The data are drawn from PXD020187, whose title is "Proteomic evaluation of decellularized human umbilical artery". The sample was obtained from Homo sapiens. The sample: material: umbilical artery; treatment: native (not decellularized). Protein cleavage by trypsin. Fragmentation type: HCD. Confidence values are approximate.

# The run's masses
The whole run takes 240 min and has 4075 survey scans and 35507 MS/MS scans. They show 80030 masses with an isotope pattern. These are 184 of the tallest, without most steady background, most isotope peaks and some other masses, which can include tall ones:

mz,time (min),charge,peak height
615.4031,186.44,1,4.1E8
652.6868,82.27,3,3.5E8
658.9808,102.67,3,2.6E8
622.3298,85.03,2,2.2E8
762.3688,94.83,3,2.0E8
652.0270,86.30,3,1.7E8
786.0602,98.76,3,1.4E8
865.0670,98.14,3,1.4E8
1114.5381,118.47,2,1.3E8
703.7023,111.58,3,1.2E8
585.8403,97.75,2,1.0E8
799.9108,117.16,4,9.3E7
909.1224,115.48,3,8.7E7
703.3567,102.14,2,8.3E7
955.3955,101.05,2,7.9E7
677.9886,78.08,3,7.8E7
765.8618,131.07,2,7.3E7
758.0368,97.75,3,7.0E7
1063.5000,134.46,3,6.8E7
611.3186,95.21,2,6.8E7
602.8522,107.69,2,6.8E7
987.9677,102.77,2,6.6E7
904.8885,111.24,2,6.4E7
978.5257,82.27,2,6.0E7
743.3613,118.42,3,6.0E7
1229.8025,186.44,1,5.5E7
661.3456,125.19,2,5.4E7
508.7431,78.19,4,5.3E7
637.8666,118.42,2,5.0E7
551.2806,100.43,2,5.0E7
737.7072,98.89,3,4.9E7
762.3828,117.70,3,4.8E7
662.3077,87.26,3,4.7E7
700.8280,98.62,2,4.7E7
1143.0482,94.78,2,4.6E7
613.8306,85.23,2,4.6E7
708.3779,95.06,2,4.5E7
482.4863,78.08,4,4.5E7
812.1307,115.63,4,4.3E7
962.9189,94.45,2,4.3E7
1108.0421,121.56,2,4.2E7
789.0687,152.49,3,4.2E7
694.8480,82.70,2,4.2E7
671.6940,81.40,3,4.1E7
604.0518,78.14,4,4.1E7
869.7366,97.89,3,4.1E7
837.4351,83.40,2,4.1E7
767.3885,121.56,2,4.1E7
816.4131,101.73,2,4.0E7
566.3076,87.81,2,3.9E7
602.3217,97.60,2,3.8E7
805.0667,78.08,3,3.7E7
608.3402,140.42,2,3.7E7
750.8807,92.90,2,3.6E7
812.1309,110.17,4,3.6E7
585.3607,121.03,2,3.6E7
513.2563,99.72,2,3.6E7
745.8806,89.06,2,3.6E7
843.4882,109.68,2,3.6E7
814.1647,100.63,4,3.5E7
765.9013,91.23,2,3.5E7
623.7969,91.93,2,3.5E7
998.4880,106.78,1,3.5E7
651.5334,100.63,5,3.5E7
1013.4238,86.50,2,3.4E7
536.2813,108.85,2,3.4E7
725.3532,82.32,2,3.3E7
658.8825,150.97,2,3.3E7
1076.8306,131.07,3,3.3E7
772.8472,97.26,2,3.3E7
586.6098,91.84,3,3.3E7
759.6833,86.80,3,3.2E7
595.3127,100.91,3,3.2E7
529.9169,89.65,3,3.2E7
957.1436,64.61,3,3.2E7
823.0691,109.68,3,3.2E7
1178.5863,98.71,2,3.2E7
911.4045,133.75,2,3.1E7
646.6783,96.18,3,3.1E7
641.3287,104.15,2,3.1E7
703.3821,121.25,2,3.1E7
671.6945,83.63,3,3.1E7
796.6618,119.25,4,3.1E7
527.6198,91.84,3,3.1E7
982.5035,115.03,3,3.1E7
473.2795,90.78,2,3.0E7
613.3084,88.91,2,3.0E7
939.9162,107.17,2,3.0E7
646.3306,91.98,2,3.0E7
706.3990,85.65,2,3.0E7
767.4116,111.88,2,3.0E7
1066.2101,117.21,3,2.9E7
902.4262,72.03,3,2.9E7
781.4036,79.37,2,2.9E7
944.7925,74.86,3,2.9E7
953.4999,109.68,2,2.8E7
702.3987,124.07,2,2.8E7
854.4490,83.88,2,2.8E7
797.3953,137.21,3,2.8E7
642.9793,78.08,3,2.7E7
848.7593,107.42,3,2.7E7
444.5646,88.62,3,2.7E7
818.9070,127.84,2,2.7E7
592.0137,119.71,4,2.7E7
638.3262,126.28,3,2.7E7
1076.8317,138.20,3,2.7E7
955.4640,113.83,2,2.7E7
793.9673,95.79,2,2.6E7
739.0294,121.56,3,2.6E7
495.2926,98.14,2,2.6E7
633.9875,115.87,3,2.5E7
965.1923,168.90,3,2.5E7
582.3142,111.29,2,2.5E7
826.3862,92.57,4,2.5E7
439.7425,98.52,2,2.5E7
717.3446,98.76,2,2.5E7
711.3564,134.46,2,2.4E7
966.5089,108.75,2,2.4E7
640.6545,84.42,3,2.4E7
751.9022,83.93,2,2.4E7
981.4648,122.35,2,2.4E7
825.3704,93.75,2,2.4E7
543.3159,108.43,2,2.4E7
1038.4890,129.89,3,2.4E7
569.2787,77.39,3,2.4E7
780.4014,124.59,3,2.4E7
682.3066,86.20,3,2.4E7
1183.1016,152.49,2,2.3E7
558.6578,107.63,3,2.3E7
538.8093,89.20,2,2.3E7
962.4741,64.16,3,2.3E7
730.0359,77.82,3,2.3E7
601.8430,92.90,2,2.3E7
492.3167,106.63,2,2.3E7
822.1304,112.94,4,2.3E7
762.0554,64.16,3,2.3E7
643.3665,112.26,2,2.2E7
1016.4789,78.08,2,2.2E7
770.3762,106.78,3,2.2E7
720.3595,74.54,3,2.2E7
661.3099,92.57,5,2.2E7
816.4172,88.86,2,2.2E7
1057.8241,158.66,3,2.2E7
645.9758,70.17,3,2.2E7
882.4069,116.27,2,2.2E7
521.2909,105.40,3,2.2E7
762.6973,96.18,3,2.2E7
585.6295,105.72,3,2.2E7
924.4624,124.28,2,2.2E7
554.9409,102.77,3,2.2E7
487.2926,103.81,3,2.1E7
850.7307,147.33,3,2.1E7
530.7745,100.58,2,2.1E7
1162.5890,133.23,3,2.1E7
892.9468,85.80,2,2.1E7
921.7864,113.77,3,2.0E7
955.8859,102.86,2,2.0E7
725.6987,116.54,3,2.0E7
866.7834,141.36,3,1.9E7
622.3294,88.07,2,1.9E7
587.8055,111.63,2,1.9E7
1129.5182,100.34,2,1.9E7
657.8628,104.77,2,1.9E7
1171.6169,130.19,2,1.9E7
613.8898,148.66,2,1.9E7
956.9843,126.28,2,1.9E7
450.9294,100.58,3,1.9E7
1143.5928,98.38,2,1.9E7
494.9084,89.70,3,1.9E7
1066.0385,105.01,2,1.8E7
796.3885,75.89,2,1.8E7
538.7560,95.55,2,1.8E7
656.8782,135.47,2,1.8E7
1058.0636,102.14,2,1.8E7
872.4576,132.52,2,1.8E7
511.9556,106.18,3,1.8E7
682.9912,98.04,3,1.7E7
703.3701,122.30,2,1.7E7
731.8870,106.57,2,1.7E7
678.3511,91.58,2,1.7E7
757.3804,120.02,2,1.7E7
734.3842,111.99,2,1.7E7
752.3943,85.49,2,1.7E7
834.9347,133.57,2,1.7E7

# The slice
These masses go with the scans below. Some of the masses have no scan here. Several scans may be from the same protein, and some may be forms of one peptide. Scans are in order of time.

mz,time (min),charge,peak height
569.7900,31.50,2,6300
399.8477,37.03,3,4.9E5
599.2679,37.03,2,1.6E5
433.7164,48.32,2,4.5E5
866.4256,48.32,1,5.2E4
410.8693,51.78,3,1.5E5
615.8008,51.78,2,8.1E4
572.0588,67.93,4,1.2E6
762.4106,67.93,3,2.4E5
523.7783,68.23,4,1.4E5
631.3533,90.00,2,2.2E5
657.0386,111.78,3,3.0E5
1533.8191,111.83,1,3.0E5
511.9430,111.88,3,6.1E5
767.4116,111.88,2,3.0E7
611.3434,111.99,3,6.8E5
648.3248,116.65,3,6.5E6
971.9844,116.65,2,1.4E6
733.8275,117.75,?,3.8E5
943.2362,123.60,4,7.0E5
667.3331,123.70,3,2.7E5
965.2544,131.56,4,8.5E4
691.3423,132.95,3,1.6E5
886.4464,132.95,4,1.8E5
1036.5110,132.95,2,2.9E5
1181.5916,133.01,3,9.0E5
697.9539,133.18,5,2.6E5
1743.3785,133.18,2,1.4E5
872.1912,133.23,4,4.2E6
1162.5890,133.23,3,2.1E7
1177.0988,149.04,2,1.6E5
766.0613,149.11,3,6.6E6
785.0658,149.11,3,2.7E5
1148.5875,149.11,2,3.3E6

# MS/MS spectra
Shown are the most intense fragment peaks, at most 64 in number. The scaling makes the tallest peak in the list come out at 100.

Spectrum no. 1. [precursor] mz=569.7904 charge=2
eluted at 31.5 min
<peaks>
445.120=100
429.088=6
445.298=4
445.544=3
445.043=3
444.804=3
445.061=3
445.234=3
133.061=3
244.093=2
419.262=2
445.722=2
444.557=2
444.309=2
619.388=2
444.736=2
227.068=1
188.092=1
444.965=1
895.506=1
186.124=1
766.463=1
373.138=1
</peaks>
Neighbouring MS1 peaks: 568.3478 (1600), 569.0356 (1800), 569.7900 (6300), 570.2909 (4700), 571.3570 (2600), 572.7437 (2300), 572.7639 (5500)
Fragment assignments: b2-NH3 = 227.068, b2 = 244.093, b3 = 373.138, y3 = 419.262, y5 = 619.388
Top candidate: DQEFTVK(cam)SK - less likely; or DQEFTVKSK(cam) - less likely
Positional isomers that this scan does not fully resolve.

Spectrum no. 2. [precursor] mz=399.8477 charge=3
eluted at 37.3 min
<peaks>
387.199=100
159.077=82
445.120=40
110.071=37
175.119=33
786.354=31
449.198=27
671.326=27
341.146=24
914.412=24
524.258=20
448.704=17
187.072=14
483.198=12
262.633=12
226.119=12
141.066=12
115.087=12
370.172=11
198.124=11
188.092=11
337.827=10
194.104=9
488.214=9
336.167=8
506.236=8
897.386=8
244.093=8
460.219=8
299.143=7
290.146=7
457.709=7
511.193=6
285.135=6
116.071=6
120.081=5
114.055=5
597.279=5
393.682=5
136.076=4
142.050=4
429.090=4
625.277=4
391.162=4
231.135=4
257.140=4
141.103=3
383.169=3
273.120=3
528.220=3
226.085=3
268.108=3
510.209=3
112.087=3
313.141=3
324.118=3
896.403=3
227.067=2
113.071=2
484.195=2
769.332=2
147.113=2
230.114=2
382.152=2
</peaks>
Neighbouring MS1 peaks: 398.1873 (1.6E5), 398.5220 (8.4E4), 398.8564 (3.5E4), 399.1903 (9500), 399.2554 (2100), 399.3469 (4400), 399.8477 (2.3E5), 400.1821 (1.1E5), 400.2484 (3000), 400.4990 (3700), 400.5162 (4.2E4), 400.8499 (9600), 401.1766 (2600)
Fragment assignments: imm. H = 110.071, imm. R-NH3 = 112.087, imm. F = 120.081, a2 = 159.077, y1 = 175.119, b2 = 187.072, y3++ = 194.104, int(PQ-CO) = 198.124, int(PQ) = 226.119, int(QD) = 244.093, int(FH-CO) = 257.140, y4++ = 262.633, y2-NH3 = 273.120, int(FH) = 285.135, y2 = 290.146, y5++ = 336.167, y8+++ = 337.827, int(PQD) = 341.146, y3-NH3 = 370.172, y3 = 387.199, int(QDF) = 391.162, y6++ = 393.682, y7-H2O++ = 448.704, y7-NH3++ = 449.198, y7++ = 457.709, int(PQDF) = 488.214, y8++ = 506.236, y4 = 524.258, int(QDFH) = 528.220, int(PQDFH) = 625.277, y5 = 671.326, y6-NH3 = 769.332, y6 = 786.354, y7-H2O = 896.403, y7-NH3 = 897.386, y7 = 914.412
Top candidate: DAPQDFHPDR - almost certain

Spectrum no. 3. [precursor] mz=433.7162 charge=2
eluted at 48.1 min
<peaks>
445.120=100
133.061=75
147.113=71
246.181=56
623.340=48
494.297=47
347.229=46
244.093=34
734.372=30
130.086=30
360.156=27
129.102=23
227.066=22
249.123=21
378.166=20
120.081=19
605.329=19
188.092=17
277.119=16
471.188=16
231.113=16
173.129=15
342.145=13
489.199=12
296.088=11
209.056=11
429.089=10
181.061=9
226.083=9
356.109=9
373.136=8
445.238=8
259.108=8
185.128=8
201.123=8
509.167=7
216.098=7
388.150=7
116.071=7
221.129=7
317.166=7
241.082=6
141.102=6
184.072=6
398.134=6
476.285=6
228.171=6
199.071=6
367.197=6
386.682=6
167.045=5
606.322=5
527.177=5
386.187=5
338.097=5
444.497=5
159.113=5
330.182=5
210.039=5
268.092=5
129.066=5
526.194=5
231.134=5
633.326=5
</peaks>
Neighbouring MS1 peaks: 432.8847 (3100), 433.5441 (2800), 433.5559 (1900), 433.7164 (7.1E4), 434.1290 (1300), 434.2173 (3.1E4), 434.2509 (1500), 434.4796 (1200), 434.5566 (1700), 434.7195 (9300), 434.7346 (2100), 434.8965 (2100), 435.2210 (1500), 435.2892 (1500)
Fragment assignments: imm. F = 120.081, y1-H2O = 129.102, y1-NH3 = 130.086, y1 = 147.113, int(TV-CO) = 173.129, int(TV) = 201.123, a2 = 216.098, int(FT-CO) = 221.129, b2-H2O = 226.083, b2-NH3 = 227.066, y2-H2O = 228.171, int(FT-H2O) = 231.113, b2 = 244.093, y2 = 246.181, int(FT) = 249.123, int(EF-H2O) = 259.108, int(EF) = 277.119, y3 = 347.229, b3-NH3 = 356.109, int(EFT-H2O) = 360.156, y6-H2O++ = 367.197, b3 = 373.136, int(EFT) = 378.166, y4-H2O = 476.285, y4 = 494.297, y5-H2O = 605.329, y5 = 623.340, y6-NH3 = 734.372
Top candidate: DQEFTVK - almost certain

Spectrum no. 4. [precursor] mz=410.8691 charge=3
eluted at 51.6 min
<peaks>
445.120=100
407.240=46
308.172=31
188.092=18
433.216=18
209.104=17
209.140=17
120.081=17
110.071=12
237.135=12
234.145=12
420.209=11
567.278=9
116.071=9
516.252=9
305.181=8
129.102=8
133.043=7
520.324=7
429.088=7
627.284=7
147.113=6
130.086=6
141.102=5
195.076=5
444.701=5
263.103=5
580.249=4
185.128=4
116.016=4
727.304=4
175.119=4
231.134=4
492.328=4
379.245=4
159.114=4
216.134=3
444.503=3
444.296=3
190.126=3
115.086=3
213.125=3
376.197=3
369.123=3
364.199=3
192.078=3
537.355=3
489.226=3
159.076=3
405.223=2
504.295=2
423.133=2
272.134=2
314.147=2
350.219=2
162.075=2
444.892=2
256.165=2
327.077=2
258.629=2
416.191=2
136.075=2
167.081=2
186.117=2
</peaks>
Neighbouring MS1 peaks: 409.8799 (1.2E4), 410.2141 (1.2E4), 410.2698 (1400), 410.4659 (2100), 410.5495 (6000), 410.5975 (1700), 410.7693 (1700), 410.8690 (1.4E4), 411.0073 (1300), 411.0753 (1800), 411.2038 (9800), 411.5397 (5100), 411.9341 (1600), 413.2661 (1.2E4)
Fragment assignments: imm. H = 110.071, imm. F = 120.081, y1-H2O = 129.102, y1-NH3 = 130.086, imm. C(cam) = 133.043, y1 = 147.113, b2 = 209.104, y2-H2O = 216.134, y2 = 234.145, y3 = 305.181, b3 = 308.172, a4 = 379.245, b4 = 407.240, y4 = 420.209, int(C(cam)FD) = 423.133, b5 = 504.295, y5 = 567.278, y6 = 727.304
Top candidate: AHVVPC(cam)FDASK - almost certain

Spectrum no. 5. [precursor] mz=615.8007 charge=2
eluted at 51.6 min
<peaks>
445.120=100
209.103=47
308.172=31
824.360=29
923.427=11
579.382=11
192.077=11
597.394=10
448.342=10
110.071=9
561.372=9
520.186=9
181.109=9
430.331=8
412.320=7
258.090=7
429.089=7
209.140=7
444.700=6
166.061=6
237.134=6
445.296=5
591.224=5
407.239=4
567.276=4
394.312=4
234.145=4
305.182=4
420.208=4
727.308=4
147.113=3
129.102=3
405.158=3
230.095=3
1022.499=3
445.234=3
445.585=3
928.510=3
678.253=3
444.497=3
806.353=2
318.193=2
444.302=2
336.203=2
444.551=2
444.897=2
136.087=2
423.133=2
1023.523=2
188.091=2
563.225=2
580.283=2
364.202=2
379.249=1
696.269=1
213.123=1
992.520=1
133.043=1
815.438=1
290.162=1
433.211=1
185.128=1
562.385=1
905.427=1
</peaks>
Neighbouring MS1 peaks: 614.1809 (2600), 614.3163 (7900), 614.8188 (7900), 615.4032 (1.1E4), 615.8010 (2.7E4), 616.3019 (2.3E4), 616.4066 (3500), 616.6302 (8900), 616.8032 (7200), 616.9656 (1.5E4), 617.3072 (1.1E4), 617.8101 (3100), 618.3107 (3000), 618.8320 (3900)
Same neutral mass as scan 4, in a different charge state and at about the same time. Shared peaks include that scan's b3, b4, y1, y2, y3, y4, y5 and y6.
Fragment assignments: imm. H = 110.071, y1-H2O = 129.102, imm. C(cam) = 133.043, y1 = 147.113, a2 = 181.109, b2 = 209.103, y2 = 234.145, b3-H2O = 290.162, y3 = 305.182, b3 = 308.172, int(HVV) = 336.203, int(PC(cam)F) = 405.158, b4 = 407.239, y4 = 420.208, int(C(cam)FD) = 423.133, int(PC(cam)FD) = 520.186, y5 = 567.276, y10++ = 580.283, int(PC(cam)FDA) = 591.224, int(PC(cam)FDAS) = 678.253, y6 = 727.308, y7-H2O = 806.353, y7 = 824.360, y8 = 923.427, y9 = 1022.499
Top candidate: AHVVPC(cam)FDASK - almost certain

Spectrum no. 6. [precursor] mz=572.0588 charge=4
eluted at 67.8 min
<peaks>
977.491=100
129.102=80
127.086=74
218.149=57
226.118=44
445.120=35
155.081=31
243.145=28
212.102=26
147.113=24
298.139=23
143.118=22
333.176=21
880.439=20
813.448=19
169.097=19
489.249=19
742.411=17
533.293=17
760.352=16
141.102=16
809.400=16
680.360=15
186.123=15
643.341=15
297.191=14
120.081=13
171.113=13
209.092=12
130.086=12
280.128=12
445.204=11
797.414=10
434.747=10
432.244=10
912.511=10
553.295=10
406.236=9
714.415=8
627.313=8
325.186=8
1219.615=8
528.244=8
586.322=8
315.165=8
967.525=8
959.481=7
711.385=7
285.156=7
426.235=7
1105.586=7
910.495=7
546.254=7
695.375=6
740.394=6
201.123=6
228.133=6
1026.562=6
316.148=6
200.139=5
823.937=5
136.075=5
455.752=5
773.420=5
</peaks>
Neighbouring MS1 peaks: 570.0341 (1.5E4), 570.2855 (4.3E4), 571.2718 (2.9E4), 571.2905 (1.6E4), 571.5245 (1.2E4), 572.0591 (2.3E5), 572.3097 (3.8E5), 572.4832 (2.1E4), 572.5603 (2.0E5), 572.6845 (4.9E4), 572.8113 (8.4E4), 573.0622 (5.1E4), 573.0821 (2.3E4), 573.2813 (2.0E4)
Fragment assignments: imm. F = 120.081, a2 = 127.086, y1-H2O = 129.102, y1-NH3 = 130.086, int(PA-CO) = 141.102, int(GL-CO) = 143.118, y1 = 147.113, b2 = 155.081, int(PA) = 169.097, int(GL) = 171.113, y2-H2O = 200.139, y2-NH3 = 201.123, b3 = 212.102, y2 = 218.149, int(GVA) = 228.133, int(NK) = 243.145, int(PAE-H2O) = 280.128, int(AVN) = 285.156, a4 = 297.191, int(PAE) = 298.139, y3-H2O = 315.165, y3-NH3 = 316.148, b4 = 325.186, y3 = 333.176, int(KPAE) = 426.235, y4 = 432.244, int(PAEF) = 445.204, y9++ = 489.249, y5 = 533.293, int(PAEFT) = 546.254, y10++ = 553.295, y6 = 680.360, y13++ = 695.375, b7 = 740.394, y15++ = 773.420, b8 = 797.414, y7 = 809.400, y16++ = 823.937, y8 = 880.439, y9-H2O = 959.481, b10 = 967.525, y9 = 977.491, y10 = 1105.586
Top candidate: GPGLEK(cam)TGVAVNKPAEFTVDAK - more likely than not; or GPGLE(cam)KTGVAVNKPAEFTVDAK - less likely
Positional isomers that this scan does not fully resolve.

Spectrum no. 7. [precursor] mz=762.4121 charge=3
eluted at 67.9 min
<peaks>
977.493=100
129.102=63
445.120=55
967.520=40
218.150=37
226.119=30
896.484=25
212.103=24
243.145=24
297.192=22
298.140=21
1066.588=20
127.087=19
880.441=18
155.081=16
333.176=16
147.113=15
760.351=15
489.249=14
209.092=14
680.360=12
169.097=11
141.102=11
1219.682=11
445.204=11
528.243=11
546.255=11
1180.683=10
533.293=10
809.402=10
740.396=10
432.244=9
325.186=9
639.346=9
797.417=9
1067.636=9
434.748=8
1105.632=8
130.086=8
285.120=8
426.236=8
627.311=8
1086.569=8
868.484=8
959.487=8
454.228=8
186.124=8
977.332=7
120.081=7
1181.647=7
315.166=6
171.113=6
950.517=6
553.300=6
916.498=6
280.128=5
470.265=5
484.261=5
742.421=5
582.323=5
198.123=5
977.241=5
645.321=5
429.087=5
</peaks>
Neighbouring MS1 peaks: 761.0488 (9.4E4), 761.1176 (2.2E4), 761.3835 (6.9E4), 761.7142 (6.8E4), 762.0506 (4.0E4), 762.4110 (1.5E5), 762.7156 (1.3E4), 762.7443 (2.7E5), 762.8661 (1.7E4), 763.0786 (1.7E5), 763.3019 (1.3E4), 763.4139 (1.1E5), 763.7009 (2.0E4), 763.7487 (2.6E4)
Fragment assignments: imm. F = 120.081, a2 = 127.087, y1-H2O = 129.102, y1-NH3 = 130.086, int(PA-CO) = 141.102, y1 = 147.113, b2 = 155.081, int(PA) = 169.097, int(GL) = 171.113, b3 = 212.103, y2 = 218.150, int(NK) = 243.145, int(PAE-H2O) = 280.128, a4 = 297.192, int(PAE) = 298.140, y3-H2O = 315.166, b4 = 325.186, y3 = 333.176, a5 = 426.236, y4 = 432.244, b5 = 454.228, b10++ = 484.261, y9++ = 489.249, y5 = 533.293, int(PAEFT) = 546.255, y10++ = 553.300, int(PGLEK(cam)) = 582.323, b6 = 639.346, int(PAEFTV) = 645.321, y6 = 680.360, b7 = 740.396, b8 = 797.417, y7 = 809.402, a9 = 868.484, y8 = 880.441, b9 = 896.484, y17++ = 916.498, y9-H2O = 959.487, b10 = 967.520, y9 = 977.493, b11 = 1066.588
Top candidate: GPGLEK(cam)TGVAVNKPAEFTVDAK - more likely than not

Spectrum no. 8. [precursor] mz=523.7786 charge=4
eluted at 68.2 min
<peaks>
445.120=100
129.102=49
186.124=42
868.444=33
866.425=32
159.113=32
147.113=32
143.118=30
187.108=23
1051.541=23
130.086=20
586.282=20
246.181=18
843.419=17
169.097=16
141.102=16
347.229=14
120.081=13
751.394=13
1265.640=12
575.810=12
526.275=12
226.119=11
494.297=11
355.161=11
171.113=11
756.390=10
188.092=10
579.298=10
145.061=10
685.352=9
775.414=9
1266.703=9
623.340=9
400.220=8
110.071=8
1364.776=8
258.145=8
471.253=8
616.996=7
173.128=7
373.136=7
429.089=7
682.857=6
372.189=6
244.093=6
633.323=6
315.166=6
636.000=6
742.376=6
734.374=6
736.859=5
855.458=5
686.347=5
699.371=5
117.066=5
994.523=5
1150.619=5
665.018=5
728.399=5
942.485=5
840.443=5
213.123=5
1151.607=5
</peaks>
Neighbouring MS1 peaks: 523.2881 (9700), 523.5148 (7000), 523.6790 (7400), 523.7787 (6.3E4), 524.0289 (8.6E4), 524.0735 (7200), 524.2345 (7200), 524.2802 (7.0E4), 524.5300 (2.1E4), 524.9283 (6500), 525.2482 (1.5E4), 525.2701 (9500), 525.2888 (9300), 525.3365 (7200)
Against scan 3, the neutral mass is about 1225.67 Da heavier. Recurring here: scan 3's y1, y2, y3, y4 and y5.
Fragment assignments: int(SG-CO) = 117.066, imm. F = 120.081, y1-H2O = 129.102, y1-NH3 = 130.086, int(GL-CO) = 143.118, int(SG) = 145.061, y1 = 147.113, a2 = 159.113, b2-H2O = 169.097, int(GL) = 171.113, int(GK) = 186.124, b2 = 187.108, b3-H2O = 226.119, int(DQ) = 244.093, y2 = 246.181, int(SGL) = 258.145, int(EK(cam)) = 315.166, y3 = 347.229, int(GEK(cam)) = 372.189, int(DQE) = 373.136, int(K(cam)VD) = 400.220, int(GEK(cam)V) = 471.253, y4 = 494.297, y9++ = 526.275, y10++ = 575.810, y15+++ = 579.298, y16+++ = 616.996, y5 = 623.340, y11++ = 633.323, y17+++ = 636.000, y18+++ = 665.018, y12++ = 682.857, b7 = 728.399, y6-NH3 = 734.374, y6 = 751.394, y13++ = 775.414, y7 = 866.425, y15++ = 868.444, b9 = 942.485, y8 = 994.523, y9 = 1051.541, y10 = 1150.619, y11 = 1265.640
Top candidate: VSGLGEK(cam)VDVGKDQEFTVK - more likely than not

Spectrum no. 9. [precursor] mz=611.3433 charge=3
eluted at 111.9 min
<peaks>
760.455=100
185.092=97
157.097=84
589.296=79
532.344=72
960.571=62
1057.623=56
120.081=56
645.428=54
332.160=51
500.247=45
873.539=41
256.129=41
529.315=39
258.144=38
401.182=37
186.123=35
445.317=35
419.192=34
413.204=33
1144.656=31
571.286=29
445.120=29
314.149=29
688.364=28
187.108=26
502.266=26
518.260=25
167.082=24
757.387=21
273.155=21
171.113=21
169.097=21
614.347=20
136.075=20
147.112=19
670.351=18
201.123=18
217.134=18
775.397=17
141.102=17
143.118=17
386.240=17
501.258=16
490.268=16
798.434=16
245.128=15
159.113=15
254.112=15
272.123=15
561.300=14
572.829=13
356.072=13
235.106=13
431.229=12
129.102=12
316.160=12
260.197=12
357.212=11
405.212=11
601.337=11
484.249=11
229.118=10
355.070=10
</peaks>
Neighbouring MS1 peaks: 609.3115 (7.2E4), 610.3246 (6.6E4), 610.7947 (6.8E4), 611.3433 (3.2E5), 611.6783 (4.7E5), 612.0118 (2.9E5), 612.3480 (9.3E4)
Fragment assignments: imm. F = 120.081, y1-H2O = 129.102, int(VA-CO) = 143.118, y1 = 147.112, a2 = 157.097, int(SV-CO) = 159.113, b2-H2O = 167.082, int(SV-H2O) = 169.097, int(VA) = 171.113, b2 = 185.092, int(SV) = 187.108, int(SL) = 201.123, int(PF-CO) = 217.134, int(LD) = 229.118, int(FS) = 235.106, int(PF) = 245.128, int(SPS-H2O) = 254.112, int(SVA) = 258.144, y2 = 260.197, int(SPS) = 272.123, int(SK(cam)) = 273.155, b3-H2O = 314.149, b3 = 332.160, int(SVAV) = 357.212, int(LSK(cam)) = 386.240, b4-H2O = 401.182, int(FSVA) = 405.212, int(PSLD) = 413.204, b4 = 419.192, int(PFSV) = 431.229, y3 = 445.317, a5 = 490.268, b5-H2O = 500.247, int(PFSVA) = 502.266, b5 = 518.260, y9++ = 529.315, y4 = 532.344, a6 = 561.300, b6-H2O = 571.286, y10++ = 572.829, b6 = 589.296, int(PFSVAV) = 601.337, y5 = 645.428, b7-H2O = 670.351, b7 = 688.364, b8-H2O = 757.387, y6 = 760.455, b8 = 775.397, y7 = 873.539, y8 = 960.571, y9 = 1057.623, y10 = 1144.656
Top candidate: SPFSVAVSPSLDLSK(cam)IK - about even; or PSFSVAVSPSLDLSK(cam)IK - less likely
These differ by one swap of neighbours.

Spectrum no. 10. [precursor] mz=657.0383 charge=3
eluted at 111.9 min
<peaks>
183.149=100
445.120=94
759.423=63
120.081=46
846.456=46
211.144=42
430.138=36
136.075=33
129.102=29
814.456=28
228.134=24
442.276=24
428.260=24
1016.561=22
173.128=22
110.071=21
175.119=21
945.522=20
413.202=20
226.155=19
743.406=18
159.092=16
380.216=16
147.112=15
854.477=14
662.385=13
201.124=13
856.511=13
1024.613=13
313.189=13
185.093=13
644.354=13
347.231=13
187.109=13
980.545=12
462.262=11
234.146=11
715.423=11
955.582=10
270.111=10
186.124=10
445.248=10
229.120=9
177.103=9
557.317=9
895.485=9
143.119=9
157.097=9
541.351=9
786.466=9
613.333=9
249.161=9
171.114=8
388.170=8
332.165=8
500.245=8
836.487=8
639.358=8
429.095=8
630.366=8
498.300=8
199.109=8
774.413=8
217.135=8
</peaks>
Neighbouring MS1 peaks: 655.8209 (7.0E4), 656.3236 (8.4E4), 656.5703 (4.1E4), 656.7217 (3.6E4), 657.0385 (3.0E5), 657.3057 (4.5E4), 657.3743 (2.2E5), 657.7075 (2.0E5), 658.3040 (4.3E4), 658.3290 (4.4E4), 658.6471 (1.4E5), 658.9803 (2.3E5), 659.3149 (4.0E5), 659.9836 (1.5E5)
Fragment assignments: imm. F = 120.081, y1-H2O = 129.102, y1 = 147.112, a2 = 183.149, b2 = 211.144, y2 = 234.146, int(PKS) = 313.189, y3 = 347.231, y7++ = 380.216, int(PSLD) = 413.202, y4 = 462.262, y6-H2O = 644.354, y6 = 662.385, y7 = 759.423, y8 = 846.456, b8 = 854.477, y9 = 945.522, y10 = 1016.561
Top candidate: PIPKSPFSVAVSPSLDLSK - almost certain

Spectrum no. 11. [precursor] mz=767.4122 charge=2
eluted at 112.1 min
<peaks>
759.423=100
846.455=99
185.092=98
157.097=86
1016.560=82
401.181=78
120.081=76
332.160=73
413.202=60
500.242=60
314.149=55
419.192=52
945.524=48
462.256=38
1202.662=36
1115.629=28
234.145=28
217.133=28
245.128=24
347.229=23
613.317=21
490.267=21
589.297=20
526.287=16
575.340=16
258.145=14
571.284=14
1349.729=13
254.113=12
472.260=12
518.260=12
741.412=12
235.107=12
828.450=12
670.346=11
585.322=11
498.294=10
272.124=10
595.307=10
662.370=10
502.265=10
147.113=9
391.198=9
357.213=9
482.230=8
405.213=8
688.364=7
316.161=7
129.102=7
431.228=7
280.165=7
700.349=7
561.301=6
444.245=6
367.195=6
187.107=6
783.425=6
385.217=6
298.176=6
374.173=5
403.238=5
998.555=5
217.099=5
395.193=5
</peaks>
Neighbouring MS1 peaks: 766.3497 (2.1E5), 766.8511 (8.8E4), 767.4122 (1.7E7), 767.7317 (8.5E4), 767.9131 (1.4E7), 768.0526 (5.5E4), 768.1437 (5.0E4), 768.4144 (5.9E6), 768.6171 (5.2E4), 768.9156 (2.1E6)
Relative to scan 10, the neutral mass is about 435.28 Da lighter. Recurring here: scan 10's y2, y3, y4, y6, y7, y8, y9 and y10. Shifted by that mass: scan 10's b8 to 419.192 (b4 here).
Fragment assignments: imm. F = 120.081, y1-H2O = 129.102, y1 = 147.113, a2 = 157.097, b2 = 185.092, int(SV) = 187.107, int(FS-H2O) = 217.099, int(PF-CO) = 217.133, y2 = 234.145, int(FS) = 235.107, int(PF) = 245.128, int(SPS-H2O) = 254.113, int(SVA) = 258.145, int(SPS) = 272.124, int(PSL-H2O) = 280.165, int(PSL) = 298.176, b3-H2O = 314.149, b3 = 332.160, y3 = 347.229, int(SVAV) = 357.213, a4 = 391.198, b4-H2O = 401.181, int(FSVA) = 405.213, int(PSLD) = 413.202, b4 = 419.192, int(PFSV) = 431.228, y4-H2O = 444.245, y4 = 462.256, a5 = 490.267, int(PFSVA) = 502.265, b5 = 518.260, int(PSLDL) = 526.287, a6 = 561.301, b6-H2O = 571.284, y5 = 575.340, b6 = 589.297, int(PSLDLS) = 613.317, y6 = 662.370, b7 = 688.364, y7-H2O = 741.412, y7 = 759.423, y8-H2O = 828.450, y8 = 846.455, y9 = 945.524, y10-H2O = 998.555, y10 = 1016.560, y11 = 1115.629, y12 = 1202.662, y13 = 1349.729
Top candidate: SPFSVAVSPSLDLSK - almost certain

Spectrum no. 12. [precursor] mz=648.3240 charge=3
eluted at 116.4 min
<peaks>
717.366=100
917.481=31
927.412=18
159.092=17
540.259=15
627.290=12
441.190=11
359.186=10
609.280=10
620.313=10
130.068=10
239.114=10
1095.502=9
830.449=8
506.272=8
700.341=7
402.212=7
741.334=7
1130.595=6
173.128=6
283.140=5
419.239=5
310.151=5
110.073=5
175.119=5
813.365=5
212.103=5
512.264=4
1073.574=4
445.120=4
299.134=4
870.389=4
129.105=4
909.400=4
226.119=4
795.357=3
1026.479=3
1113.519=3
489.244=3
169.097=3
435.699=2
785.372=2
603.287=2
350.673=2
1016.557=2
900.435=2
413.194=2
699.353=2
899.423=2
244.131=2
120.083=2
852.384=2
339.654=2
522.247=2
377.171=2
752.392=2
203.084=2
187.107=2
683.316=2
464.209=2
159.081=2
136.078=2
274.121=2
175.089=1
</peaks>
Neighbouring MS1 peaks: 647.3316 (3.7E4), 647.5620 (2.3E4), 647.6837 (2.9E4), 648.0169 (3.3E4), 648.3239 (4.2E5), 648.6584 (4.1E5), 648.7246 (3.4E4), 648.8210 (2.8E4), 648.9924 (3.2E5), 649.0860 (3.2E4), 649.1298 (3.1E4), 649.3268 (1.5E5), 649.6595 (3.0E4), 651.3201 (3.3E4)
Fragment assignments: imm. W = 159.092, int(VS-H2O) = 169.097, int(AM-CO) = 175.089, y1 = 175.119, int(VS) = 187.107, int(AM) = 203.084, int(PN) = 212.103, b2 = 239.114, int(PNS) = 299.134, b3 = 310.151, y6-NH3++ = 350.673, y6++ = 359.186, y3-NH3 = 402.212, a4 = 413.194, y3 = 419.239, b8++ = 435.699, b4 = 441.190, b9++ = 464.209, y4-NH3 = 489.244, y4 = 506.272, a5 = 512.264, b5-H2O = 522.247, b5 = 540.259, y5-NH3 = 603.287, b6-H2O = 609.280, y5 = 620.313, b6 = 627.290, y6-H2O = 699.353, y6-NH3 = 700.341, y6 = 717.366, a7 = 785.372, b7-H2O = 795.357, b7 = 813.365, y7 = 830.449, b8-H2O = 852.384, b8 = 870.389, a9 = 899.423, b9-H2O = 909.400, y8 = 917.481, b9 = 927.412, y9 = 1016.557, b10 = 1026.479, y10 = 1073.574, b11-H2O = 1095.502, b11 = 1113.519, y11 = 1130.595
Top candidate: HTAMVSWGGVSIPNSPFR - almost certain

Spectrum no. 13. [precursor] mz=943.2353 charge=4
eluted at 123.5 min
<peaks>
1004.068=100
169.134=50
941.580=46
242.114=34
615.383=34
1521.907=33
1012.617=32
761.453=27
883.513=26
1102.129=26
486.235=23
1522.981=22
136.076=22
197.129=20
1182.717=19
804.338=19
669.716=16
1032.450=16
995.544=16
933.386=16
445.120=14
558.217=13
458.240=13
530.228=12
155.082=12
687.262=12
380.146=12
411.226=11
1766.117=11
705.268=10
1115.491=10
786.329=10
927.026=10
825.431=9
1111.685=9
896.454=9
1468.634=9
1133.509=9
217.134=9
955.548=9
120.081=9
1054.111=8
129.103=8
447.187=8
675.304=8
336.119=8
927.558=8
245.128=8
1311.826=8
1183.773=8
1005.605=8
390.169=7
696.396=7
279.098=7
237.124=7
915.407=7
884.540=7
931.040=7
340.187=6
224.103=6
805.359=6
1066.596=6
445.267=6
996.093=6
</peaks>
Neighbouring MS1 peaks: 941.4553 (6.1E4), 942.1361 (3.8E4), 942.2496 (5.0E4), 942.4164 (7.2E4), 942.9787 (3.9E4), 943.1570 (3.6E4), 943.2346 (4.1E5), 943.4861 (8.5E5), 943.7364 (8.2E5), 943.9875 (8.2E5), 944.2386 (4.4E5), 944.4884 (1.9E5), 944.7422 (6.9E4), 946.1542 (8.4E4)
Fragment assignments: imm. F = 120.081, y1-H2O = 129.103, imm. Y = 136.076, int(GP) = 155.082, int(VP-CO) = 169.134, int(VP) = 197.129, int(PF-CO) = 217.134, int(PGS-H2O) = 224.103, int(PGS) = 242.114, int(PF) = 245.128, int(YD) = 279.098, int(YDG) = 336.119, int(PLE) = 340.187, int(TYD) = 380.146, int(PYE) = 390.169, int(PLEA) = 411.226, int(EGPY) = 447.187, int(PGSPF) = 486.235, b5-H2O = 558.217, y5 = 615.383, y19+++ = 669.716, b6-H2O = 687.262, b6 = 705.268, y14++ = 761.453, b7-H2O = 786.329, b7 = 804.338, y16++ = 883.513, y17++ = 927.026, b8 = 933.386, y8 = 941.580, y18++ = 955.548, y19-NH3++ = 995.544, y19++ = 1004.068, y9 = 1012.617, b9 = 1032.450, y21++ = 1102.129, y10 = 1111.685, b10-H2O = 1115.491, b10 = 1133.509, y11 = 1182.717, y14 = 1521.907
Top candidate: EEGPYEVEVTYDGVPVPGSPFPLEAVAPTKPSK(cam)VK - more likely than not

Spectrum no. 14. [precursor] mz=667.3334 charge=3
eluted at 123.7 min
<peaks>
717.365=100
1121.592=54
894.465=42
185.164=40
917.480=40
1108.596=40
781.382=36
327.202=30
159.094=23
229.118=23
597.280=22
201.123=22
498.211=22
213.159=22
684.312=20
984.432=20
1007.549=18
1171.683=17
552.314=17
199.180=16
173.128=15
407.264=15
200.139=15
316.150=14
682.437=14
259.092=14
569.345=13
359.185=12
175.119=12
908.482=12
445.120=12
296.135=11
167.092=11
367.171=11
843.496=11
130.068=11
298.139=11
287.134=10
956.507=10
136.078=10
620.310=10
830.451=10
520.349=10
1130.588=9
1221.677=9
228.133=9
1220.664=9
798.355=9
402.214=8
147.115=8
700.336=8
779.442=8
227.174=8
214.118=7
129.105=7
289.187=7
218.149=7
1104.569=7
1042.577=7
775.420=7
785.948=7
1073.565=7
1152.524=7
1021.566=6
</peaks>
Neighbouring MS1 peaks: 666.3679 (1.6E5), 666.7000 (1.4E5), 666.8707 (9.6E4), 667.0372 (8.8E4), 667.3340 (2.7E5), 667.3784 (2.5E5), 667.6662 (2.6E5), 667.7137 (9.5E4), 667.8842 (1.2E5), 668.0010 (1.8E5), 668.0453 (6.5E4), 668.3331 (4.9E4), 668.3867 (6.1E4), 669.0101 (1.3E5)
Fragment assignments: imm. W = 159.094, a1 = 167.092, y1 = 175.119, int(GGV) = 214.118, b2 = 296.135, y6++ = 359.185, b3 = 367.171, y3-NH3 = 402.214, b4 = 498.211, b5 = 597.280, y5 = 620.310, b6 = 684.312, y6-NH3 = 700.336, y6 = 717.365, y7 = 830.451, y8 = 917.480, b9 = 984.432, y10 = 1073.565, y11 = 1130.588, b11-H2O = 1152.524
Top candidate: H(cam)TAMVSWGGVSIPNSPFR - about even; or (cam)-HTAMVSWGGVSIPNSPFR - less likely
Positional isomers that this scan does not fully resolve.

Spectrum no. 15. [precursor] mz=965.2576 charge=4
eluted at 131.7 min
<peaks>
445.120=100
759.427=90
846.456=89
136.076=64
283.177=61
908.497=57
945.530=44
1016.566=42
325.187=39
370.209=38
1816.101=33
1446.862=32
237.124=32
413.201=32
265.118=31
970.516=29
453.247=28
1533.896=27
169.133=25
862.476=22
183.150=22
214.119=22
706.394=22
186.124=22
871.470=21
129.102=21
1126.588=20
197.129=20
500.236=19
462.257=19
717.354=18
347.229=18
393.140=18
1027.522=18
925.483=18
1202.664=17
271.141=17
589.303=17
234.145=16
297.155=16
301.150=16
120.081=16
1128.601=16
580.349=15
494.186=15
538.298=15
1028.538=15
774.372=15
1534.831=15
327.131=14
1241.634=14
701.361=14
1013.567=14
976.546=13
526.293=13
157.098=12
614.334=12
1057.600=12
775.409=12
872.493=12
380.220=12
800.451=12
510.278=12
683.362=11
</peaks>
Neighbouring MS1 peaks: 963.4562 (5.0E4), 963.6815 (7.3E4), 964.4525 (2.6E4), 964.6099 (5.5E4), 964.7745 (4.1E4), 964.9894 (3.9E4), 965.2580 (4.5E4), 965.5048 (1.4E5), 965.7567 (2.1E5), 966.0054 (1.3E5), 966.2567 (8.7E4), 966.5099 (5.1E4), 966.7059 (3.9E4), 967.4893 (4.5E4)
Fragment assignments: nothing assigned
Top candidate: not identified

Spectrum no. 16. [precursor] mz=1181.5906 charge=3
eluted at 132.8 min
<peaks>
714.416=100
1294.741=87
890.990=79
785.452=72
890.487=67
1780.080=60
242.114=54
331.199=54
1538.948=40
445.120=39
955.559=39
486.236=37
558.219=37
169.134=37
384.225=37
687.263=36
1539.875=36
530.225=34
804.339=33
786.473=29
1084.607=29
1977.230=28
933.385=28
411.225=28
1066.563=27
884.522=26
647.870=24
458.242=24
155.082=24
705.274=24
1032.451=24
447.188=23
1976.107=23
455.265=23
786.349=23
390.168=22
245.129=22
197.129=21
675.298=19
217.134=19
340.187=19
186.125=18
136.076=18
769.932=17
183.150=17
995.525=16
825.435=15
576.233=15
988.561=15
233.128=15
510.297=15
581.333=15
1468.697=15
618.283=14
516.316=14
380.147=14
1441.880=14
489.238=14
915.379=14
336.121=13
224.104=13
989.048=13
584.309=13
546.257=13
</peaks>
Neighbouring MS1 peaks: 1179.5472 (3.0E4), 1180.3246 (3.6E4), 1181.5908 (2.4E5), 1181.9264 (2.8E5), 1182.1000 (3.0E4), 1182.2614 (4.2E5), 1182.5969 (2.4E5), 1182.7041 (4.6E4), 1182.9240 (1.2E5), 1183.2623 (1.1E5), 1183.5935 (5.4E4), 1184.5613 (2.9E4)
Fragment assignments: imm. Y = 136.076, int(GP) = 155.082, int(VP-CO) = 169.134, int(VP) = 197.129, int(PF-CO) = 217.134, int(PGS-H2O) = 224.104, int(PGS) = 242.114, int(PF) = 245.129, y3 = 331.199, int(YDG) = 336.121, int(PLE) = 340.187, int(TYD) = 380.147, y7-H2O++ = 384.225, int(PYE) = 390.168, int(PLEA) = 411.225, int(EGPY) = 447.188, int(PFPL) = 455.265, int(PGSPF) = 486.236, int(PYEV) = 489.238, int(PLEAV) = 510.297, y4 = 516.316, b5-H2O = 558.219, b5 = 576.233, int(PLEAVA) = 581.333, int(PFPLE) = 584.309, int(PYEVE) = 618.283, y12++ = 647.870, b6-H2O = 687.263, b6 = 705.274, y6 = 714.416, y14++ = 769.932, y7 = 785.452, b7 = 804.339, y8 = 884.522, y17++ = 890.487, y17++ M+1 = 890.990, b8-H2O = 915.379, b8 = 933.385, y9 = 955.559, y19++ = 988.561, b9 = 1032.451, y10 = 1084.607, y12 = 1294.741, y19 = 1976.107
Top candidate: EEGPYEVEVTYDGVPVPGSPFPLEAVAPTK(cam)PSK - highly likely

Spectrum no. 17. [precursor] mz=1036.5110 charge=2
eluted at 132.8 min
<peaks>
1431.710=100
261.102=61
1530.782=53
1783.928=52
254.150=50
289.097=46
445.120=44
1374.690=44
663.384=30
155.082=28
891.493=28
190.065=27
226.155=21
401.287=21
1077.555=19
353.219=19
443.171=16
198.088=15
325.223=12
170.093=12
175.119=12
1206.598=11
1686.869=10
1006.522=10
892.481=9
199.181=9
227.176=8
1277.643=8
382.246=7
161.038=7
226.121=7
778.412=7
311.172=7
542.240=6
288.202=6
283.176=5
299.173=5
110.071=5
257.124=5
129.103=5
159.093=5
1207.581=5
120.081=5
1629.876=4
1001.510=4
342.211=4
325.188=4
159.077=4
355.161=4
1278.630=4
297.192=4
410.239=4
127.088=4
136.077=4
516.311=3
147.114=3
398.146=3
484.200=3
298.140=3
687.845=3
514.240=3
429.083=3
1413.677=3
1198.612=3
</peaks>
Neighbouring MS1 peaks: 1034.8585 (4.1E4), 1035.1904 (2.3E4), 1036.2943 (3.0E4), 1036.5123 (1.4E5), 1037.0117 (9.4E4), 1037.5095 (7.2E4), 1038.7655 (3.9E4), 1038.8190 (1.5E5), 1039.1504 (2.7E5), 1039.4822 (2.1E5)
Fragment assignments: imm. F = 120.081, int(PG-CO) = 127.088, int(PG) = 155.082, y1 = 175.119, a1 = 190.065, int(II-CO) = 199.181, int(APG) = 226.121, int(II) = 227.176, int(PGV) = 254.150, a2 = 261.102, y2 = 288.202, b2 = 289.097, int(PAE) = 298.140, int(APGV) = 325.188, int(PGVV) = 353.219, int(GPAE) = 355.161, y3 = 401.287, int(PGVVG) = 410.239, b4 = 443.171, y4 = 516.311, b5 = 542.240, y5 = 663.384, y12++ = 687.845, y6 = 778.412, y7 = 891.493, y8 = 1006.522, y9 = 1077.555, y10 = 1206.598, y11 = 1277.643, y12 = 1374.690, y13 = 1431.710, y14 = 1530.782, y16 = 1686.869, y17 = 1783.928
Top candidate: (cam)-C(cam)APGVVGPAEADIDFDIIR - more likely than not

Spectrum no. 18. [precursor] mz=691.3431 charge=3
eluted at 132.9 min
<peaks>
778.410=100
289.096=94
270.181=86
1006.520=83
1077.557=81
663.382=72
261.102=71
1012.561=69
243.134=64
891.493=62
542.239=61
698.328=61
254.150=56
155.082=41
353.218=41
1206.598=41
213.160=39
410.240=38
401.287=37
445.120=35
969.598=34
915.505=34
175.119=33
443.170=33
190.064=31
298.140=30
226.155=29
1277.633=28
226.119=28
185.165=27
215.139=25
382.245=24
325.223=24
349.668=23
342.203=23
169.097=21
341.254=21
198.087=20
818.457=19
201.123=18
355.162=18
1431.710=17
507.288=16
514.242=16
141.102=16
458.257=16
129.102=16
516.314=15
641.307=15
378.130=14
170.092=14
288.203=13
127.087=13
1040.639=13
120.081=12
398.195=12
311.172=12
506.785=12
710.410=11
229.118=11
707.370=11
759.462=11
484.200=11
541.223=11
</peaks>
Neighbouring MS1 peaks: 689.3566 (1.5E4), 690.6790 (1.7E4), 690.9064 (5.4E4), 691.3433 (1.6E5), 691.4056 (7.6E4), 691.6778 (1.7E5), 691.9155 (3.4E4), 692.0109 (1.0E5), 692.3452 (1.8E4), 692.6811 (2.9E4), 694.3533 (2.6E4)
Fragment assignments: imm. F = 120.081, int(PG-CO) = 127.087, int(AP-CO) = 141.102, int(PG) = 155.082, int(AP) = 169.097, y1 = 175.119, a1 = 190.064, int(DI-CO) = 201.123, int(APG) = 226.119, int(DI) = 229.118, int(PGV) = 254.150, a2 = 261.102, y2 = 288.203, b2 = 289.096, int(PAE) = 298.140, int(DII) = 342.203, int(PGVV) = 353.218, int(GPAE) = 355.162, int(DFD) = 378.130, y3 = 401.287, int(PGVVG) = 410.240, b4 = 443.170, a5 = 514.242, y4 = 516.314, b5 = 542.239, b6 = 641.307, y5 = 663.382, b7 = 698.328, y6 = 778.410, y7 = 891.493, y8 = 1006.520, y9 = 1077.557, y10 = 1206.598, y11 = 1277.633, y13 = 1431.710
Top candidate: (cam)-C(cam)APGVVGPAEADIDFDIIR - more likely than not

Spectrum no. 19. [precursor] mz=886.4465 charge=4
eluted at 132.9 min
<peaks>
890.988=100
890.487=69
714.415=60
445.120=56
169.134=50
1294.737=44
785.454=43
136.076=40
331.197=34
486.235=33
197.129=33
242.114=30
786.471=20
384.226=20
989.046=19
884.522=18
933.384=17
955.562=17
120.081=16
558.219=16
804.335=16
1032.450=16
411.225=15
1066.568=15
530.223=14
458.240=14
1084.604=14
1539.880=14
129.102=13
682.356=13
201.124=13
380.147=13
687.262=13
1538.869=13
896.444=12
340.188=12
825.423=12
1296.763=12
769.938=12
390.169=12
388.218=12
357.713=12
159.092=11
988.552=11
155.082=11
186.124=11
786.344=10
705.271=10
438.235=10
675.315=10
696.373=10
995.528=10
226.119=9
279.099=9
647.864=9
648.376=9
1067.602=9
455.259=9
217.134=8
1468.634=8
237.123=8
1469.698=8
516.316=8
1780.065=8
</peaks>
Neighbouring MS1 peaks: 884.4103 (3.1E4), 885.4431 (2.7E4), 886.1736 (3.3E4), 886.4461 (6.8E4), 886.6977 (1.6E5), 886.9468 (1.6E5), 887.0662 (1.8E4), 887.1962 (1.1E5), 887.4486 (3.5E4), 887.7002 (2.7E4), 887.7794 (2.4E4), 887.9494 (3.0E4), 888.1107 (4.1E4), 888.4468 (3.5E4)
Same neutral mass as scan 16, in a different charge state and at about the same time. Shared peaks include that scan's y8, y9, y10, y12, y12++, y14++, y17++ and y19++.
Fragment assignments: imm. F = 120.081, y1-H2O = 129.102, imm. Y = 136.076, int(GP) = 155.082, int(VP-CO) = 169.134, int(VP) = 197.129, int(VT) = 201.124, int(PGS) = 242.114, int(YD) = 279.099, y3 = 331.197, int(PLE) = 340.188, y6++ = 357.713, int(TYD) = 380.147, y7-H2O++ = 384.226, int(PYE) = 390.169, int(PLEA) = 411.225, int(PVPGS) = 438.235, int(APTK(cam)) = 455.259, int(PGSPF) = 486.235, y4 = 516.316, b5-H2O = 558.219, y12++ = 647.864, b6-H2O = 687.262, b6 = 705.271, y6 = 714.415, y14++ = 769.938, y7 = 785.454, b7-H2O = 786.344, b7 = 804.335, y8 = 884.522, y17++ = 890.487, y17++ M+1 = 890.988, b8 = 933.384, y9 = 955.562, y19++ = 988.552, y19++ M+1 = 989.046, b9 = 1032.450, y10 = 1084.604, y12 = 1294.737, b13 = 1468.634, y14 = 1538.869, y14 M+1 = 1539.880
Top candidate: EEGPYEVEVTYDGVPVPGSPFPLEAVAPTK(cam)PSK - more likely than not

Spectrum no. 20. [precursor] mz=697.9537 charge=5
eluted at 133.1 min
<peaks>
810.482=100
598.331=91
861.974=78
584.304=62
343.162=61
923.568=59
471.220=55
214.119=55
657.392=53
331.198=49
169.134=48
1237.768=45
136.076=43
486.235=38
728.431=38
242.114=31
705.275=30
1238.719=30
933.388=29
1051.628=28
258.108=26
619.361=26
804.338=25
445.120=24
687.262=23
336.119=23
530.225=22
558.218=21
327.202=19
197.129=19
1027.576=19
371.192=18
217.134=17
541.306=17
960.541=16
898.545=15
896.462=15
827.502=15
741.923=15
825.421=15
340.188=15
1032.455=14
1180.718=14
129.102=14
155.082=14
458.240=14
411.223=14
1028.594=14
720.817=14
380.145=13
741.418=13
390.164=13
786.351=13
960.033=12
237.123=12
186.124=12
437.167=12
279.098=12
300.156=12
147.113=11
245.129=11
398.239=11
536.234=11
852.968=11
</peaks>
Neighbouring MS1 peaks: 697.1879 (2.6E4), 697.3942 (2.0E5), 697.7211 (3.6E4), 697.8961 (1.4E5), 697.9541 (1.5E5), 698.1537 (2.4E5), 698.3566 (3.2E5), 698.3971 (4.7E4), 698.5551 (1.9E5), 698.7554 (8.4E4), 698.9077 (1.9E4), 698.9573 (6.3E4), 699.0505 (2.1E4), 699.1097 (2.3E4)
Against scan 16, the neutral mass is about 57.02 Da lighter. Shared peaks include scan 16's b6, b7, b8, b9 and y3. Moved by the same mass: scan 16's y6 to 657.392, y7 to 728.431, y8 to 827.502, y9 to 898.545, y10 to 1027.576.
Fragment assignments: y1-H2O = 129.102, imm. Y = 136.076, y1 = 147.113, int(PGS) = 242.114, int(EAV) = 300.156, int(PTK) = 327.202, y3 = 331.198, int(YDG) = 336.119, int(PLE) = 340.188, int(EAVA) = 371.192, int(TYD) = 380.145, int(PYE) = 390.164, int(APTK) = 398.239, int(PLEA) = 411.223, int(TYDG) = 437.167, int(PGSPF) = 486.235, b5-H2O = 558.218, int(PFPLE) = 584.304, y12++ = 619.361, y6 = 657.392, b6-H2O = 687.262, b6 = 705.275, y7 = 728.431, y14++ = 741.418, y14++ M+1 = 741.923, b7 = 804.338, y8-NH3 = 810.482, y8 = 827.502, y17-H2O++ = 852.968, y17++ = 861.974, y9 = 898.545, b8 = 933.388, y19++ = 960.033, y19++ M+1 = 960.541, y10 = 1027.576, b9 = 1032.455
Top candidate: EEGPYEVEVTYDGVPVPGSPFPLEAVAPTKPSK - highly likely

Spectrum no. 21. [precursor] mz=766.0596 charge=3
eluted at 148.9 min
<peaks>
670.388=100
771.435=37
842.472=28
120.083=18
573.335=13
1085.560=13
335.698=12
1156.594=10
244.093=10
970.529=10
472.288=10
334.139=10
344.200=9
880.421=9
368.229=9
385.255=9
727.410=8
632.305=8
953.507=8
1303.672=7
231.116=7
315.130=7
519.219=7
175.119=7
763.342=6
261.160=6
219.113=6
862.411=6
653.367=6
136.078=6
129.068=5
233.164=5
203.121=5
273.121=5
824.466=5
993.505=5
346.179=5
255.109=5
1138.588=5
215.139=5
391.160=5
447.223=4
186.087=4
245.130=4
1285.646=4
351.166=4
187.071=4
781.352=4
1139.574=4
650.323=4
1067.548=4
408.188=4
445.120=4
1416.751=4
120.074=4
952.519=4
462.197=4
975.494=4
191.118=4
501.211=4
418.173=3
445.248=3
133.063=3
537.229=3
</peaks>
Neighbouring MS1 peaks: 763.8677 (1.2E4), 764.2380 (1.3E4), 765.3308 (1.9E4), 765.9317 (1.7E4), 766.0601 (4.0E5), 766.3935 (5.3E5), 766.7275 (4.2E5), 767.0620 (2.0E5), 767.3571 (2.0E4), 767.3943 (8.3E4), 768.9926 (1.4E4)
Fragment assignments: imm. F = 120.083, imm. Y = 136.078, y1 = 175.119, b3 = 186.087, int(AD) = 187.071, int(FA-CO) = 191.118, int(MV-CO) = 203.121, int(TI) = 215.139, int(FA) = 219.113, int(MV) = 231.116, int(LF-CO) = 233.164, int(DQ) = 244.093, int(IM) = 245.130, b4-H2O = 255.109, int(LF) = 261.160, b4 = 273.121, int(ADQ) = 315.130, int(FAD) = 334.139, y6++ = 335.698, int(IMV) = 344.200, int(TIM) = 346.179, y3-NH3 = 368.229, y3 = 385.255, b5-H2O = 418.173, int(TIMV) = 445.248, int(LFAD) = 447.223, int(FADQ) = 462.197, y4 = 472.288, b6-H2O = 519.219, b6 = 537.229, y5 = 573.335, b7-H2O = 632.305, y6-NH3 = 653.367, y6 = 670.388, b8-H2O = 763.342, y7 = 771.435, b8 = 781.352, y8-H2O = 824.466, y8 = 842.472, b9-H2O = 862.411, b9 = 880.421, y9-H2O = 952.519, y9-NH3 = 953.507, y9 = 970.529, b10-H2O = 975.494, b10 = 993.505, y10-H2O = 1067.548, y10 = 1085.560, y11-H2O = 1138.588, y11-NH3 = 1139.574, y11 = 1156.594, y12-H2O = 1285.646, y12 = 1303.672, y13 = 1416.751
Top candidate: GAGSYTIMVLFADQATPTSPIR - almost certain

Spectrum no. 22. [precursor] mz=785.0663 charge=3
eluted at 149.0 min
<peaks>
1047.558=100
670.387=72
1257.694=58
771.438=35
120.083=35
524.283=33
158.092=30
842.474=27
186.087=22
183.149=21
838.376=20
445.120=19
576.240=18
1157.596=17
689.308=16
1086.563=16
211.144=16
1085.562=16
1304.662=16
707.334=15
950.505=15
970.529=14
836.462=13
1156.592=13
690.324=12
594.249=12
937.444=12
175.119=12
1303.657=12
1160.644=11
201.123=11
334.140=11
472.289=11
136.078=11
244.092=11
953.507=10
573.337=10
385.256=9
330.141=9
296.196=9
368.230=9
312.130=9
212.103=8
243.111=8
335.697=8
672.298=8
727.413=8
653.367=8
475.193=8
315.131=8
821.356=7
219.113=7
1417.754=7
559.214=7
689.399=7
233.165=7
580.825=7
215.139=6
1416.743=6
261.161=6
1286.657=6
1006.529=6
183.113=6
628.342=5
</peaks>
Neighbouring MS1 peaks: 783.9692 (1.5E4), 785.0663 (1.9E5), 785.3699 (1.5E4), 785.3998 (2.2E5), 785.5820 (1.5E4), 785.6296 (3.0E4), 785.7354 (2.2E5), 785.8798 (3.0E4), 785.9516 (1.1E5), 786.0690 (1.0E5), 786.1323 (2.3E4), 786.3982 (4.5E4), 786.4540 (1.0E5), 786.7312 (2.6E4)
Relative to scan 21, the neutral mass is about 57.02 Da heavier. The peaks in common include scan 21's y6++, y7, y8, y9, y10, y11, y12 and y13. Moved by the same mass: that scan's b3 to 243.111, b4 to 330.141, b6 to 594.249, b8 to 838.376, b9 to 937.444.
Fragment assignments: imm. F = 120.083, imm. Y = 136.078, a2 = 158.092, y1 = 175.119, int(PI-CO) = 183.149, b2 = 186.087, int(PI) = 211.144, int(TI) = 215.139, int(FA) = 219.113, int(LF-CO) = 233.165, b3 = 243.111, int(DQ) = 244.092, int(LF) = 261.161, b4-H2O = 312.130, int(ADQ) = 315.131, b4 = 330.141, int(FAD) = 334.140, y6++ = 335.697, y3-NH3 = 368.230, y3 = 385.256, y4 = 472.289, b5-H2O = 475.193, y5 = 573.337, b6-H2O = 576.240, b6 = 594.249, y6-NH3 = 653.367, y6 = 670.387, b7 = 707.334, y7 = 771.438, b8 = 838.376, y8 = 842.474, b9 = 937.444, y9-NH3 = 953.507, y9 = 970.529, y10 = 1085.562, y10 M+1 = 1086.563, y11 = 1156.592, y11 M+1 = 1157.596, y12 = 1303.657, y12 M+1 = 1304.662, y13 = 1416.743, y13 M+1 = 1417.754
Top candidate: (cam)-GAGSYTIMVLFADQATPTSPIR - more likely than not

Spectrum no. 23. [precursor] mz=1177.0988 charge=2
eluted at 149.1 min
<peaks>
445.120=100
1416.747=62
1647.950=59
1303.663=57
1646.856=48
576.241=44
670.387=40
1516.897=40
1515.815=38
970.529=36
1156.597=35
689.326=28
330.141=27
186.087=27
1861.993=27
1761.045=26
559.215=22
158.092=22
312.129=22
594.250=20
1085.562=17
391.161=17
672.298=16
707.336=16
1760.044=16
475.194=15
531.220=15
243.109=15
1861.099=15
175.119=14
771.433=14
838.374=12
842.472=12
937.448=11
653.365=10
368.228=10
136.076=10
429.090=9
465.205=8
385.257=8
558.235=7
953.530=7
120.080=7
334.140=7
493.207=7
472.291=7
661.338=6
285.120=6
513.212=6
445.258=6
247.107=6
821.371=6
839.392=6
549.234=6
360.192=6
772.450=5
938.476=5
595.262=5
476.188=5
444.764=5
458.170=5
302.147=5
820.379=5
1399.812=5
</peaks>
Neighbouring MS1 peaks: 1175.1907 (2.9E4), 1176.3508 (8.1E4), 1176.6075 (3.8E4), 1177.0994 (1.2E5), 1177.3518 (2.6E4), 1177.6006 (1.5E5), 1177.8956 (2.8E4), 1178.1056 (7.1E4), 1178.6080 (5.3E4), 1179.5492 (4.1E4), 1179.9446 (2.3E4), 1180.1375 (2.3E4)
Compared with scan 21, this peptide measures about 57.03 Da heavier. Shared peaks include that scan's y6, y7, y8, y9, y10, y11, y12 and y13. Moved by the same mass: that scan's b3 to 243.109, b4 to 330.141, b6 to 594.250, b8 to 838.374, b9 to 937.448.
Fragment assignments: imm. F = 120.080, imm. Y = 136.076, a2 = 158.092, y1 = 175.119, b2 = 186.087, b3 = 243.109, a4 = 302.147, b4-H2O = 312.129, b4 = 330.141, int(FAD) = 334.140, y3-NH3 = 368.228, y3 = 385.257, y4 = 472.291, b5-H2O = 475.194, b5 = 493.207, b6-H2O = 576.241, b6 = 594.250, y6-NH3 = 653.365, y6 = 670.387, b7-H2O = 689.326, b7 = 707.336, y7 = 771.433, b8 = 838.374, y8 = 842.472, b9 = 937.448, y9 = 970.529, y10 = 1085.562, y11 = 1156.597, y12 = 1303.663, y13 = 1416.747, y14 = 1515.815, y15 = 1646.856
Top candidate: (cam)-GAGSYTIMVLFADQATPTSPIR - more likely than not

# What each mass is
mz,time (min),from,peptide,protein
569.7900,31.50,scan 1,DQEFTVK(cam)SK (only a guess),"FLNA, if the peptide is right"
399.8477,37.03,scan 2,DAPQDFHPDR,FLNA
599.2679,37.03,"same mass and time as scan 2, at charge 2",DAPQDFHPDR,FLNA
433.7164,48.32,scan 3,DQEFTVK,FLNA
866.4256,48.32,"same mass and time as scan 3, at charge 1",DQEFTVK,FLNA
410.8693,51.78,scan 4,AHVVPC(cam)FDASK,FLNA
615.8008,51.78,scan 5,AHVVPC(cam)FDASK,FLNA
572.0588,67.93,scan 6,GPGLEK(cam)TGVAVNKPAEFTVDAK (uncertain),"FLNA, if the peptide is right"
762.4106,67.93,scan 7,GPGLEK(cam)TGVAVNKPAEFTVDAK (uncertain),"FLNA, if the peptide is right"
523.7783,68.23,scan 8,VSGLGEK(cam)VDVGKDQEFTVK (uncertain),"FLNA, if the peptide is right"
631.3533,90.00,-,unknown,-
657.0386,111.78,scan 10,PIPKSPFSVAVSPSLDLSK,FLNA
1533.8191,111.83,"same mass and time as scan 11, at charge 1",SPFSVAVSPSLDLSK,FLNA
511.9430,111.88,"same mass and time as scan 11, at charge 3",SPFSVAVSPSLDLSK,FLNA
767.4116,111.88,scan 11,SPFSVAVSPSLDLSK,FLNA
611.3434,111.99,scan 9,SPFSVAVSPSLDLSK(cam)IK (only a guess),"FLNA, if the peptide is right"
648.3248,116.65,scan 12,HTAMVSWGGVSIPNSPFR,FLNA
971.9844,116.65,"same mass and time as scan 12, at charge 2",HTAMVSWGGVSIPNSPFR,FLNA
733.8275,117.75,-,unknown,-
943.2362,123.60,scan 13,EEGPYEVEVTYDGVPVPGSPFPLEAVAPTKPSK(cam)VK (uncertain),"FLNA, if the peptide is right"
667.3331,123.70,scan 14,H(cam)TAMVSWGGVSIPNSPFR (only a guess),"FLNA, if the peptide is right"
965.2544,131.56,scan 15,unknown,-
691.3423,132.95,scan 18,(cam)-C(cam)APGVVGPAEADIDFDIIR (uncertain),"FLNA, if the peptide is right"
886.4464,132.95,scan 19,EEGPYEVEVTYDGVPVPGSPFPLEAVAPTK(cam)PSK (uncertain),"FLNA, if the peptide is right"
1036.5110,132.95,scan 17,(cam)-C(cam)APGVVGPAEADIDFDIIR (uncertain),"FLNA, if the peptide is right"
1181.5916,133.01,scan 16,EEGPYEVEVTYDGVPVPGSPFPLEAVAPTK(cam)PSK,FLNA
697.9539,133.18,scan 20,EEGPYEVEVTYDGVPVPGSPFPLEAVAPTKPSK,FLNA
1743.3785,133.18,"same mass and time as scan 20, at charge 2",EEGPYEVEVTYDGVPVPGSPFPLEAVAPTKPSK,FLNA
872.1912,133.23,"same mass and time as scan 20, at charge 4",EEGPYEVEVTYDGVPVPGSPFPLEAVAPTKPSK,FLNA
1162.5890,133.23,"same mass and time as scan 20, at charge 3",EEGPYEVEVTYDGVPVPGSPFPLEAVAPTKPSK,FLNA
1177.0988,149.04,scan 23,(cam)-GAGSYTIMVLFADQATPTSPIR (uncertain),"FLNA, if the peptide is right"
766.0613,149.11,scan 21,GAGSYTIMVLFADQATPTSPIR,FLNA
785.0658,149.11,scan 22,(cam)-GAGSYTIMVLFADQATPTSPIR (uncertain),"FLNA, if the peptide is right"
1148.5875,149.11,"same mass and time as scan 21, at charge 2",GAGSYTIMVLFADQATPTSPIR,FLNA

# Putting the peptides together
- Scans 2, 3, 4, 5, 10, 11, 12, 16, 20 and 21: 8 peptides of Filamin-A (FLNA, P21333). These scans cover residues 665-674, 743-760, 842-863, 955-973, 988-994, 1037-1069 and 1152-1162 of its 2647 residues. Scans 1, 6, 7, 8, 9, 13, 14, 17, 18, 19, 22 and 23 may belong here too.